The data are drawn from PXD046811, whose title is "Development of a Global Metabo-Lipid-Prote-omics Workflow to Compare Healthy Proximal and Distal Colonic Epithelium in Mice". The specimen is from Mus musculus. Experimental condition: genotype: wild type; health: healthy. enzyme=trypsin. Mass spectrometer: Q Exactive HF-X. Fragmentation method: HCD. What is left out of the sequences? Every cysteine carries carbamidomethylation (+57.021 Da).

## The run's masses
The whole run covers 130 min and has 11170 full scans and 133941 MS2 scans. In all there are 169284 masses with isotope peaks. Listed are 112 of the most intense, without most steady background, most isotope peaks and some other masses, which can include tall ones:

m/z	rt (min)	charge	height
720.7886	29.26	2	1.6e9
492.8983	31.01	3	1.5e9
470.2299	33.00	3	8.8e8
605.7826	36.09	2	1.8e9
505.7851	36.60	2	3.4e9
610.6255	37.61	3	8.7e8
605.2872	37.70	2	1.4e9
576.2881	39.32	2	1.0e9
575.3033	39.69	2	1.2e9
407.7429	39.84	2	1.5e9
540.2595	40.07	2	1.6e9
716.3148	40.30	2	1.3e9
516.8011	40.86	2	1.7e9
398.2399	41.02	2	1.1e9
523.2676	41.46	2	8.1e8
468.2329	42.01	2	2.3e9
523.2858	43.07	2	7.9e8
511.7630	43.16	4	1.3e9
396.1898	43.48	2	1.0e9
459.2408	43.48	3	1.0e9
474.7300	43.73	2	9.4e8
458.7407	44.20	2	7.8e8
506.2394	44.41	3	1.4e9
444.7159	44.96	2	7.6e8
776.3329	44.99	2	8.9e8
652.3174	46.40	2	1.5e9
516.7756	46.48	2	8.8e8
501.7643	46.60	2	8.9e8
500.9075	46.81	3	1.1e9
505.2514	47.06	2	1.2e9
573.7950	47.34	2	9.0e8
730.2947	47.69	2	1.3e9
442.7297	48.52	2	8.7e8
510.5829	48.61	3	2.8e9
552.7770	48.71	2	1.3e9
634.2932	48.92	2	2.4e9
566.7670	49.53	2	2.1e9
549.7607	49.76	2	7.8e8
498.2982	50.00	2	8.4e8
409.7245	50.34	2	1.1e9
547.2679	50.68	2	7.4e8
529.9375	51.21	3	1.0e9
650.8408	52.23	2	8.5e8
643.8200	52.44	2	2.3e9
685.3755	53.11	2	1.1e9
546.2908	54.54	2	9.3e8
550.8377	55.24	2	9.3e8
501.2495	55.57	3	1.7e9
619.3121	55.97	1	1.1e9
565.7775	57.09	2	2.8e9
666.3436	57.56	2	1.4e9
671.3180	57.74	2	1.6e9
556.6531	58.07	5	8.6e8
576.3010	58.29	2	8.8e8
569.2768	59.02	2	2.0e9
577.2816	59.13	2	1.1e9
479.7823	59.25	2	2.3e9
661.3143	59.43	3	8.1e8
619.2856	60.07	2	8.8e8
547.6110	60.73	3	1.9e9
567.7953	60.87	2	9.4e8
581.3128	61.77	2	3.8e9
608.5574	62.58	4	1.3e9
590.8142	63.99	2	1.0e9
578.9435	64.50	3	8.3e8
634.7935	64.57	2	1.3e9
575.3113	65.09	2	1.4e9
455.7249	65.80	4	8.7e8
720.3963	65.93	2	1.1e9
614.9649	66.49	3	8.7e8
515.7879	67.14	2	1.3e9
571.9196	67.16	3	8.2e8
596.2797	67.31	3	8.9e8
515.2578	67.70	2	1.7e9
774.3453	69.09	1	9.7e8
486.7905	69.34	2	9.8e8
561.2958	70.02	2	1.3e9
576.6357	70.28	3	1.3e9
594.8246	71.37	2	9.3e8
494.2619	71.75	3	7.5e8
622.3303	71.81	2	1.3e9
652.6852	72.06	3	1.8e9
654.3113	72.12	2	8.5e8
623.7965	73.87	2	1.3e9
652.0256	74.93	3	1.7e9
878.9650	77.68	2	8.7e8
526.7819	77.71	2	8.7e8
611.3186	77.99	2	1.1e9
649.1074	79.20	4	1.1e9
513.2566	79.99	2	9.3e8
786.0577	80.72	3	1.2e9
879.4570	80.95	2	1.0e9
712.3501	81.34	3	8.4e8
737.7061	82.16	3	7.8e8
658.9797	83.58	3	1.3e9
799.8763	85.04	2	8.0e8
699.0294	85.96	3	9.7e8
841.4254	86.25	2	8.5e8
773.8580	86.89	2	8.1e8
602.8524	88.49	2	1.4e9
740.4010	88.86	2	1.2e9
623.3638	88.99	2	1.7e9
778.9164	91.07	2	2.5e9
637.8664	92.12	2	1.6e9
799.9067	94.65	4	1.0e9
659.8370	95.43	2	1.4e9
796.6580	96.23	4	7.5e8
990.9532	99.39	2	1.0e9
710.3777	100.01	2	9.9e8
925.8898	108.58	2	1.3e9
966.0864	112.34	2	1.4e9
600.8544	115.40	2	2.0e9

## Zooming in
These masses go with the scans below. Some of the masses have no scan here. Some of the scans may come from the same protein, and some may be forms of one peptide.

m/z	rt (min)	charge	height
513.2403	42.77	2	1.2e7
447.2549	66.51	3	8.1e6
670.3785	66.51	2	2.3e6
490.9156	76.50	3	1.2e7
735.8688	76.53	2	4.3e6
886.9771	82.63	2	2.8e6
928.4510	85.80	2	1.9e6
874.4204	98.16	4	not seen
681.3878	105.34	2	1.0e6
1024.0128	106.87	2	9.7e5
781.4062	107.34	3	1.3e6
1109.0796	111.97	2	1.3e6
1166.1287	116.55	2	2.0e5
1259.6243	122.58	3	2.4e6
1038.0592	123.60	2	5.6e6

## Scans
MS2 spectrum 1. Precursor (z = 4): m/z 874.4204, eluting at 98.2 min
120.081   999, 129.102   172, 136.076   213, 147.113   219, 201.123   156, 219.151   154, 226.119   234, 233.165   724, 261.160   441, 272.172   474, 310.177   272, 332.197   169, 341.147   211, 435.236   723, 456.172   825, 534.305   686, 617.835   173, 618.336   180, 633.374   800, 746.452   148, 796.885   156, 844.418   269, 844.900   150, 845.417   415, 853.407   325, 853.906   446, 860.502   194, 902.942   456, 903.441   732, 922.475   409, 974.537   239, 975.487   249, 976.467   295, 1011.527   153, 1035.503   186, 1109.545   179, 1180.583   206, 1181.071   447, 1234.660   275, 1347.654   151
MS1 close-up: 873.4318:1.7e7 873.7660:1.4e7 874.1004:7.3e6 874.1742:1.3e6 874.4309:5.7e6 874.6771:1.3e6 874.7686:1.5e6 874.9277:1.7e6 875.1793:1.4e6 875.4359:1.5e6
Shortlist: {"LGCHLKDFGDLSFTNVPQDDPYNNLVVYPR isolated at M+1": "about even, 45%", "LGCHLKDFGDLSFTN(+0.98)VPQDDPYNNLVVYPR": "less likely, 30%"}
The extra dalton could be deamidation or an isotope peak.
From: Arginase-2, mitochondrial (Arg2, O08691), if the peptide is right
Assigned peaks (best match): imm F at 120.081, imm Y at 136.076, internal-LS at 201.123, internal-PQ at 226.119, y2 at 272.172, internal-PQD at 341.147, y3 at 435.236, internal-PQDD at 456.172, y4 at 534.305, y10 2+ at 617.835, y10 2+ 13C at 618.336, y5 at 633.374, y6 at 746.452, y13 2+ at 796.885, b15-NH3 2+ at 844.900, y14 2+ at 845.417, b15 2+ at 853.407, b15 2+ 13C at 853.906, y7 at 860.502, b16 2+ at 902.942, b16 2+ 13C at 903.441, y8 at 974.537, y10 at 1234.660

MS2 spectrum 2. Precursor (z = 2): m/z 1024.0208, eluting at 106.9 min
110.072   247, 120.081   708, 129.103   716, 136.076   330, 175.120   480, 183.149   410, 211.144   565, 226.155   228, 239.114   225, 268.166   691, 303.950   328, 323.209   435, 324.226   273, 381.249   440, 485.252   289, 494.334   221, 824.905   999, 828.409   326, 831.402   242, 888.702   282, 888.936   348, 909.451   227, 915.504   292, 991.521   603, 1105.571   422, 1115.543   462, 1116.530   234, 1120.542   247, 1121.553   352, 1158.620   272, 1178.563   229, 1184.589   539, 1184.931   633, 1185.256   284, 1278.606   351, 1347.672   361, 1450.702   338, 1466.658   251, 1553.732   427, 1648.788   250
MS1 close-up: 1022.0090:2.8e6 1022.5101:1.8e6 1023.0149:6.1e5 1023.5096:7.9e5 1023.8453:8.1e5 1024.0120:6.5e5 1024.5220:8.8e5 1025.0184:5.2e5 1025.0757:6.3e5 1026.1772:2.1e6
Shortlist: {"GLPLISSTYGMVSAAYTSTK": "highly likely, 90%"}
From: Perilipin-3 (Plin3, Q9DBG5)
Assigned peaks: y1-H2O at 129.103, imm Y at 136.076, b3 at 268.166, internal-LPL at 324.226, b4 at 381.249, b5 at 494.334, y16-H2O 2+ at 824.905, y8 at 828.409, y11 at 1115.543, y12 at 1278.606, y16-H2O at 1648.788

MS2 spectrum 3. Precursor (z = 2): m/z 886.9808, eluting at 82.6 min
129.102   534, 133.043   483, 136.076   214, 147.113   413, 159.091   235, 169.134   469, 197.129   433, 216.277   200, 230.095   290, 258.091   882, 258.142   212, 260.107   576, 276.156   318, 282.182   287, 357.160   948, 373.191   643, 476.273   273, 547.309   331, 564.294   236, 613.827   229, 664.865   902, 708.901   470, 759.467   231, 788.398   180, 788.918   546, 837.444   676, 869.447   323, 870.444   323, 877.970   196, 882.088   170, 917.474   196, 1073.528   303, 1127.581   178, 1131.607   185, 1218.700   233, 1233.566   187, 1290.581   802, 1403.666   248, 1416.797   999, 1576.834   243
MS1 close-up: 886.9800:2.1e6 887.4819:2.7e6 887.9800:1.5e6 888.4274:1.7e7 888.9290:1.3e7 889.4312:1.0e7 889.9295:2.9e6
Shortlist: {"VTGAVDVTLGAVQNSVDK": "more likely than not, 70%"}
From: Perilipin-3 (Plin3, Q9DBG5), if the peptide is right
Assigned peaks: y1-H2O at 129.102, y1 at 147.113, y17 2+ at 837.444, parent-H2O 2+ at 877.970, y9 at 917.474, y11 at 1131.607

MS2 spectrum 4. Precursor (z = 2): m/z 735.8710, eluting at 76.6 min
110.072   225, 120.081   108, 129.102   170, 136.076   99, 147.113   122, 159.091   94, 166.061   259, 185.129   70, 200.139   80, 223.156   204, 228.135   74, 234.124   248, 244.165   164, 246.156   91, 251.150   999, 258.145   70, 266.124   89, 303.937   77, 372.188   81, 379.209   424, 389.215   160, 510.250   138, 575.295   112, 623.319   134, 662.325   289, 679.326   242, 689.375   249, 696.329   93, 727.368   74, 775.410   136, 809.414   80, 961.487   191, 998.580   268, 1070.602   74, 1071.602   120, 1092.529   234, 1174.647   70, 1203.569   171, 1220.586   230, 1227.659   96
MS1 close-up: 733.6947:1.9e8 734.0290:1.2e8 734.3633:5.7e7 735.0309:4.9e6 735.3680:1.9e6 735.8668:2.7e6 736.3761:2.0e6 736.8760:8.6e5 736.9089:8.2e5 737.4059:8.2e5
Shortlist: {"LHQMWLSWNQK": "almost certain, 99%"}
From: Perilipin-3 (Plin3, Q9DBG5)
Assigned peaks: imm H at 110.072, y1-H2O at 129.102, y1 at 147.113, imm W at 159.091, a2 at 223.156, b2 at 251.150, y2-NH3 at 258.145, internal-HQ at 266.124, y3-NH3 at 372.188, b3 at 379.209, y3 at 389.215, b4 at 510.250, y4 at 575.295, y5 at 662.325, y10 2+ at 679.326, b5 at 696.329, y6 at 775.410, b6 at 809.414, y7 at 961.487, y8 at 1092.529, y9-NH3 at 1203.569, y9 at 1220.586

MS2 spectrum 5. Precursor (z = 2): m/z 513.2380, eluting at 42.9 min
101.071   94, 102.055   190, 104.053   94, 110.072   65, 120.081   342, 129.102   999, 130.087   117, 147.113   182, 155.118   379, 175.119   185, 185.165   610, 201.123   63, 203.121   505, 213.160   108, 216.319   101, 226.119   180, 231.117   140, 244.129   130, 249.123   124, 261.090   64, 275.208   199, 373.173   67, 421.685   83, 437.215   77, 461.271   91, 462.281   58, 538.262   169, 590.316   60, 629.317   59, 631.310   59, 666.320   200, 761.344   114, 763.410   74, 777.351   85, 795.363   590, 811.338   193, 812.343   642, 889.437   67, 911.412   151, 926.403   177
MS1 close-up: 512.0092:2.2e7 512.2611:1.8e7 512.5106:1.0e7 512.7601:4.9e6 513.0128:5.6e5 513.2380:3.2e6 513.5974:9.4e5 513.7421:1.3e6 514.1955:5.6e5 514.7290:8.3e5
Shortlist: {"VMEQTFDR": "almost certain, 99%"}
From: Arginase-2, mitochondrial (Arg2, O08691)
Assigned peaks: imm Q at 101.071, imm E at 102.055, imm M at 104.053, imm F at 120.081, y1 at 175.119, a2 at 203.121, b2 at 231.117, y3 at 437.215, y4 at 538.262, y5 at 666.320, y6-H2O at 777.351, y6 at 795.363, y7 at 926.403

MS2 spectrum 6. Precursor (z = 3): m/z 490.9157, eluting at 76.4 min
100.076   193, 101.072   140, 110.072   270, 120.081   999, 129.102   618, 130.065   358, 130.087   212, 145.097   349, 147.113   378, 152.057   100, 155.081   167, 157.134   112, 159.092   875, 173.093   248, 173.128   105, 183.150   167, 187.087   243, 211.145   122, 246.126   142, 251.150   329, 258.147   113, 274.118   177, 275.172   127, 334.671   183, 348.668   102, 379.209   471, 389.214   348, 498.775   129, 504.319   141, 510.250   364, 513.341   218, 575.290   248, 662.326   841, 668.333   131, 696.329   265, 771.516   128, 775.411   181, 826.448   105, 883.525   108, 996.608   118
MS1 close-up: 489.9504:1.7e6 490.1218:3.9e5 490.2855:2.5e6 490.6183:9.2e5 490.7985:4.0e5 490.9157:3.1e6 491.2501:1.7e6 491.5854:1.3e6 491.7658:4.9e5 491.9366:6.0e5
The same neutral mass as scan 4, at another charge and at about the same time. Recurring here: that scan's b3, b4, b5, y1, y3, y4, y5 and y6.
Shortlist: {"LHQMWLSWNQK": "almost certain, 99%"}
From: Perilipin-3 (Plin3, Q9DBG5)
Assigned peaks: imm Q at 101.072, imm H at 110.072, y1-H2O at 129.102, y1-NH3 at 130.087, y1 at 147.113, imm W at 159.092, internal-SW-CO at 246.126, b2 at 251.150, y2-NH3 at 258.147, internal-SW at 274.118, y2 at 275.172, b5 2+ at 348.668, b3 at 379.209, y3 at 389.214, b4 at 510.250, y4 at 575.290, y5 at 662.326, a5 at 668.333, b5 at 696.329, y6 at 775.411

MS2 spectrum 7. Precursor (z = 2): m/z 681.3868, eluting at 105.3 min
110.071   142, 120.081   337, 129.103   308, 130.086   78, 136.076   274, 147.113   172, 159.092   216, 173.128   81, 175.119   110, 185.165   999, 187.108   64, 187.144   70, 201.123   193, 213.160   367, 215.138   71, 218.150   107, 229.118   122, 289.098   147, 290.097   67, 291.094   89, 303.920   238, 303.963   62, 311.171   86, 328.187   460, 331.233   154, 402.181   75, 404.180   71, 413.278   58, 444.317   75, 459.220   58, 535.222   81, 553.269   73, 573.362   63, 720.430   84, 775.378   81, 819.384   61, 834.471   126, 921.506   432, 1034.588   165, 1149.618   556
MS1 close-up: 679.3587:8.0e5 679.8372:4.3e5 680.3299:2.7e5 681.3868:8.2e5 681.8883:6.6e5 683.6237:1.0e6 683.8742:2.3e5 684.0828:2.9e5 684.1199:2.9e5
Shortlist: {"VLDLSNFEILAK": "almost certain, 99%"}
From: Dual E2 ubiquitin-conjugating enzyme/E3 ubiquitin-protein ligase BIRC6 (Birc6, O88738)
Assigned peaks: imm F at 120.081, y1-H2O at 129.103, y1-NH3 at 130.086, y1 at 147.113, a2 at 185.165, y2-NH3 at 201.123, b2 at 213.160, y2 at 218.150, internal-LD at 229.118, b3 at 328.187, y3 at 331.233, y4 at 444.317, y5 at 573.362, y6 at 720.430, y7 at 834.471, y8 at 921.506, y9 at 1034.588, y10 at 1149.618

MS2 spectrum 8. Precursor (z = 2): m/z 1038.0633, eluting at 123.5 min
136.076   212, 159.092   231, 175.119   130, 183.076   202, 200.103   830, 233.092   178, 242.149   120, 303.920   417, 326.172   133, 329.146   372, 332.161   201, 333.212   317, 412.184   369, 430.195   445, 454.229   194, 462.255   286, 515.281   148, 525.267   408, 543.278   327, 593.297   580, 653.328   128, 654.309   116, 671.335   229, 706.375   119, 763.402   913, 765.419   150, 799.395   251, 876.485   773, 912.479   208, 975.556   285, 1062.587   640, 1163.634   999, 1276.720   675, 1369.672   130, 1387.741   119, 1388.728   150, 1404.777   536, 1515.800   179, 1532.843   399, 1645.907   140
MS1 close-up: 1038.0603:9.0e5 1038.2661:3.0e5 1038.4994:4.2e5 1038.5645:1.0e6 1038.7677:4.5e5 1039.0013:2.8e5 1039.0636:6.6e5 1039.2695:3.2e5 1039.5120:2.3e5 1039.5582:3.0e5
Shortlist: {"AQETLQQLTSVLGLMESVK": "highly likely, 90%"}
From: Perilipin-3 (Plin3, Q9DBG5)
Assigned peaks: b2-NH3 at 183.076, b2 at 200.103, internal-LQ at 242.149, b3 at 329.146, y3 at 333.212, b4-H2O at 412.184, b4 at 430.195, y4 at 462.255, a5 at 515.281, b5-H2O at 525.267, b5 at 543.278, y5 at 593.297, b6-H2O at 653.328, b6-NH3 at 654.309, b6 at 671.335, y6 at 706.375, y7 at 763.402, b7 at 799.395, y8 at 876.485, b8 at 912.479, y9 at 975.556, y10 at 1062.587, y11 at 1163.634, y12 at 1276.720, y13-NH3 at 1387.741, y13 at 1404.777, y14-NH3 at 1515.800, y14 at 1532.843, y15 at 1645.907

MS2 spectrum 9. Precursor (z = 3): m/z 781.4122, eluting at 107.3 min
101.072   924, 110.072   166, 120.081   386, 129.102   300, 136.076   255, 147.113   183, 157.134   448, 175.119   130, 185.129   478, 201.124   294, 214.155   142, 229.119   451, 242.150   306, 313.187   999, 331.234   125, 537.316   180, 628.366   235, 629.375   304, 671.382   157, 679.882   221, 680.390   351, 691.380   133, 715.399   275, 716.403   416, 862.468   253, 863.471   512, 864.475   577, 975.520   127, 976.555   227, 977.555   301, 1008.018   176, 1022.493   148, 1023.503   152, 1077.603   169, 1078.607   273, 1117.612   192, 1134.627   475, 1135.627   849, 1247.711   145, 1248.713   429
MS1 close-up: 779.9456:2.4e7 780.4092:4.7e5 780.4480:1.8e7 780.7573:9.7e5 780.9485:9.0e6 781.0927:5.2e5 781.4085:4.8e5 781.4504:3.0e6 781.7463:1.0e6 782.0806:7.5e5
Shortlist: {"IDVSSTEGYDLFITQLKDGLK": "about even, 60%"}
From: Dual E2 ubiquitin-conjugating enzyme/E3 ubiquitin-protein ligase BIRC6 (Birc6, O88738), if the peptide is right
Assigned peaks: imm Q at 101.072, imm F at 120.081, y1-H2O at 129.102, imm Y at 136.076, y1 at 147.113, a2 at 201.124, b2 at 229.119, y11-H2O 2+ at 629.375, y18 2+ at 1008.018
Likely co-fragmented peptide: ALQLGTLFSPAEALK (2+, m/z 779.95): b2 at 185.129, b3 at 313.187, y3 at 331.234, y6 at 628.366, y7 at 715.399, y8 at 862.468

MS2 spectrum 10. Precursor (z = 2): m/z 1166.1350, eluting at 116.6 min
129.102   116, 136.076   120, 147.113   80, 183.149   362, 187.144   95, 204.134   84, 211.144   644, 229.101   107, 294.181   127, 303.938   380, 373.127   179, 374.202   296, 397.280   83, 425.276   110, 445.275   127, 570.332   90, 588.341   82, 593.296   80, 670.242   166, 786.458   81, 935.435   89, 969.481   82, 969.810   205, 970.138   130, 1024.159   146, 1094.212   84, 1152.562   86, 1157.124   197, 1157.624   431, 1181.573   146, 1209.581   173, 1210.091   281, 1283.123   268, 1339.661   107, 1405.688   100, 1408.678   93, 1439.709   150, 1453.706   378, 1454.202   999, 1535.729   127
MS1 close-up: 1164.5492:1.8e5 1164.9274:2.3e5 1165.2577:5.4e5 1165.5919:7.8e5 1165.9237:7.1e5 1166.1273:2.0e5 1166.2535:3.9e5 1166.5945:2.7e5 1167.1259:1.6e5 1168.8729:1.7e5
Shortlist: {"QKAQETLQQLTSVLGLMESVK": "about even, 60%"}
From: Perilipin-3 (Plin3, Q9DBG5), if the peptide is right
Assigned peaks: y1-H2O at 129.102, y1 at 147.113, y5 at 593.296, parent-H2O 2+ at 1157.124, parent-NH3 2+ at 1157.624, b12-NH3 at 1339.661
Likely co-fragmented peptide: LTPLYPMLFGGGQEWNFRPGTENTPMIAGLGK (3+, m/z 1164.92): y2 at 204.134, b4 at 425.276, y5 at 445.275, b5 at 588.341, y8 at 786.458

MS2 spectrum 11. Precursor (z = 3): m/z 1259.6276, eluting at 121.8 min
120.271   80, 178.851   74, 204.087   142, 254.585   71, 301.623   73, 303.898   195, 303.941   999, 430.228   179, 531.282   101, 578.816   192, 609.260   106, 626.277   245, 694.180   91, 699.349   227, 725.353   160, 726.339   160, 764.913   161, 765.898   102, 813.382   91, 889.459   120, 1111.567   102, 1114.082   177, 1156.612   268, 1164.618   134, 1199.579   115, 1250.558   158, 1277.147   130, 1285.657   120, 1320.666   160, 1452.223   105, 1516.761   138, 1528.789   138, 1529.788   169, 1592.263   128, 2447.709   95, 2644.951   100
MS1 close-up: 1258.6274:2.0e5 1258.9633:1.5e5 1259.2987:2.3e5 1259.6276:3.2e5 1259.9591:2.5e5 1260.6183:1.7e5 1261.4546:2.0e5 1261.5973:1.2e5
Shortlist: {"EALDNTVEYVAQN(+0.98)TPAMWLVGPFAPGITEKTPEGK isolated at M+2": "about even, 45%", "EALDNTVEYVAQ(+0.98)NTPAMWLVGPFAPGITEKTPEGK isolated at M+2": "less likely, 10%"}
From: Perilipin-3 (Plin3, Q9DBG5), if the peptide is right
Assigned peaks (best match): y4 at 430.228, y5 at 531.282, y11 2+ at 578.816, b6-H2O at 626.277, b7-H2O at 725.353, b7-NH3 at 726.339, y15 2+ at 764.913, y8 at 889.459, y11 at 1156.612, y24-NH3 2+ at 1277.147, y24 2+ at 1285.657, y27 2+ at 1452.223, y28 2+ at 1516.761, y15 at 1528.789, y15 13C at 1529.788

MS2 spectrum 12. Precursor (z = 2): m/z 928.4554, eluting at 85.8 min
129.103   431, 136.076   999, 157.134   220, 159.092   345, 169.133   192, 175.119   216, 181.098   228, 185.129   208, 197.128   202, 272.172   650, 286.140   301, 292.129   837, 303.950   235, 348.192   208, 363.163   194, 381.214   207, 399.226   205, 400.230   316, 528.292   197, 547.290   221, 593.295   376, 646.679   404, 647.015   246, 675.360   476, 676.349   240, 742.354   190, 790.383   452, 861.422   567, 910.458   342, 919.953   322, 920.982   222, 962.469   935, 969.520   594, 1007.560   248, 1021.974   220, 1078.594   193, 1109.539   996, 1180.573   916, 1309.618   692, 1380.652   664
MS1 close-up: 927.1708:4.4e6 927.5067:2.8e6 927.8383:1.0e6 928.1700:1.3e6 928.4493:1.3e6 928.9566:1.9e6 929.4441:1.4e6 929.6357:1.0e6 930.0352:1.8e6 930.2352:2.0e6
Shortlist: {"ALYQAEAFTADFQQPR": "almost certain, 99%"}
From: Serine (or cysteine) peptidase inhibitor, clade A, member 3N (Serpina3n, G3X8T9)
Assigned peaks: imm Y at 136.076, a2 at 157.134, y1 at 175.119, b2 at 185.129, y2 at 272.172, internal-YQ at 292.129, b3 at 348.192, y3 at 400.230, y4 at 528.292, b5 at 547.290, y5 at 675.360, y6 at 790.383, y7 at 861.422, y8 at 962.469, y9 at 1109.539, y10 at 1180.573, y11 at 1309.618, y12 at 1380.652

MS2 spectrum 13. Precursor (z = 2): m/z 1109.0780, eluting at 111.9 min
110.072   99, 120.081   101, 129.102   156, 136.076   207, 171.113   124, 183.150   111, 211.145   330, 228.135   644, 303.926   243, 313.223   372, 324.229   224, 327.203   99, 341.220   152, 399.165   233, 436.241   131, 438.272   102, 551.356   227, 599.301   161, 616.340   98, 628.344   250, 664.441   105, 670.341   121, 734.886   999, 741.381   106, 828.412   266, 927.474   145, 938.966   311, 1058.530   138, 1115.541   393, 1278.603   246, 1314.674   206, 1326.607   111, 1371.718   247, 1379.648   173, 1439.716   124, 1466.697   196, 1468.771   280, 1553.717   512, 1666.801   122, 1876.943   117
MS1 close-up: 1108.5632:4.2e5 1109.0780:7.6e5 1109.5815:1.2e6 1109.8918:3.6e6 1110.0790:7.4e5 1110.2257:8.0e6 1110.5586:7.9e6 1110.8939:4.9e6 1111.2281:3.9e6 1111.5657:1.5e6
Compared with scan 2, the neutral mass is about 170.11 Da heavier. Shared peaks include scan 2's y8, y11 and y12. Shifted by that mass: that scan's b3 to 438.272 (b5 here), b4 to 551.356 (b6 here), b5 to 664.441 (b7 here).
Shortlist: {"VAGLPLISSTYGMVSAAYTSTK": "almost certain, 99%"}
From: Perilipin-3 (Plin3, Q9DBG5)
Assigned peaks: y1-H2O at 129.102, imm Y at 136.076, b2 at 171.113, internal-LP-CO at 183.150, internal-LP at 211.145, b3 at 228.135, a4 at 313.223, internal-LPL at 324.229, b4 at 341.220, y4 at 436.241, b5 at 438.272, b6 at 551.356, y5 at 599.301, b7 at 664.441, y6 at 670.341, y7 at 741.381, y8 at 828.412, y9 at 927.474, y18 2+ at 938.966, y10 at 1058.530, y11 at 1115.541, y12 at 1278.603, y13 at 1379.648, y14 at 1466.697, y15 at 1553.717, y16 at 1666.801, y18 at 1876.943
Likely co-fragmented peptide: VVQCSDLGLDKVPWDFPPDTTLLDLQNNK (3+, m/z 1109.89): b3 at 327.203, y5 at 616.340, b12 at 1314.674, y12 at 1371.718, y13 at 1468.771

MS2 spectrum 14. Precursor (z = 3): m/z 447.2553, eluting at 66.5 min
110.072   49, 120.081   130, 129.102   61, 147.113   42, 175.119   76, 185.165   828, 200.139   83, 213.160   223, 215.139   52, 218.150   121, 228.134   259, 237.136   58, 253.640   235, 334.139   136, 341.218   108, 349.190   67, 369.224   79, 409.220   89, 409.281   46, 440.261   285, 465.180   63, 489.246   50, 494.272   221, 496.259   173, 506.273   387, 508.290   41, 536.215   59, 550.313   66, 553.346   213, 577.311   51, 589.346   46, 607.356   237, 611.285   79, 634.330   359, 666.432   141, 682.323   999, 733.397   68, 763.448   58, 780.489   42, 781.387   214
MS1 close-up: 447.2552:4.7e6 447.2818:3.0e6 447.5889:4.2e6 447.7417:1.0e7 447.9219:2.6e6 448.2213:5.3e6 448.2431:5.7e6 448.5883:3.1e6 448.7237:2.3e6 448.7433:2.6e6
Shortlist: {"VHSVAIVGAPFSR": "almost certain, 99%"}
From: Arginase-2, mitochondrial (Arg2, O08691)
Assigned peaks: imm H at 110.072, imm F at 120.081, y1 at 175.119, internal-VGA at 228.134, b2 at 237.136, y4 2+ at 253.640, internal-AIVG at 341.218, y3 at 409.220, y4-NH3 at 489.246, b5 at 494.272, y4 at 506.273, y5 at 577.311, b6-H2O at 589.346, b6 at 607.356, y6 at 634.330, y7 at 733.397, b8 at 763.448

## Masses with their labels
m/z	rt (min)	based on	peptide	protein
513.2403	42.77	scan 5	VMEQTFDR	Arg2
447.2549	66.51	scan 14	VHSVAIVGAPFSR	Arg2
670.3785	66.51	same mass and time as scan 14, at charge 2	VHSVAIVGAPFSR	Arg2
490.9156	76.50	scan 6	LHQMWLSWNQK	Plin3
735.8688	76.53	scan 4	LHQMWLSWNQK	Plin3
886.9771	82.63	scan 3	VTGAVDVTLGAVQNSVDK (uncertain)	Plin3, if the peptide is right
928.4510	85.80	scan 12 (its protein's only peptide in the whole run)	ALYQAEAFTADFQQPR	Serpina3n (rests on one peptide)
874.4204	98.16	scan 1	LGCHLKDFGDLSFTNVPQDDPYNNLVVYPR isolated at M+1 (only a guess)	Arg2, if the peptide is right
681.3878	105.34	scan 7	VLDLSNFEILAK	Birc6
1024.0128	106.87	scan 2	GLPLISSTYGMVSAAYTSTK	Plin3
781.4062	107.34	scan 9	IDVSSTEGYDLFITQLKDGLK (uncertain)	Birc6, if the peptide is right
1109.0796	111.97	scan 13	VAGLPLISSTYGMVSAAYTSTK	Plin3
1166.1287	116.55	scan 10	QKAQETLQQLTSVLGLMESVK (uncertain)	Plin3, if the peptide is right
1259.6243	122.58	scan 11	EALDNTVEYVAQN(+0.98)TPAMWLVGPFAPGITEKTPEGK isolated at M+2 (only a guess)	Plin3, if the peptide is right
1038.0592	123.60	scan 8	AQETLQQLTSVLGLMESVK	Plin3

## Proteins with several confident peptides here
- Scans 2, 4, 6, 8 and 13: 4 peptides of Perilipin-3 (Plin3, Q9DBG5). These scans cover residues 29-50, 269-287 and 301-311 of its 437 residues. Scans 3, 10 and 11 may belong here too.
- Scans 5 and 14: 2 peptides of Arginase-2, mitochondrial (Arg2, O08691). These scans cover residues 23-35 and 230-237 of its 354 residues. Scan 1 may belong here too.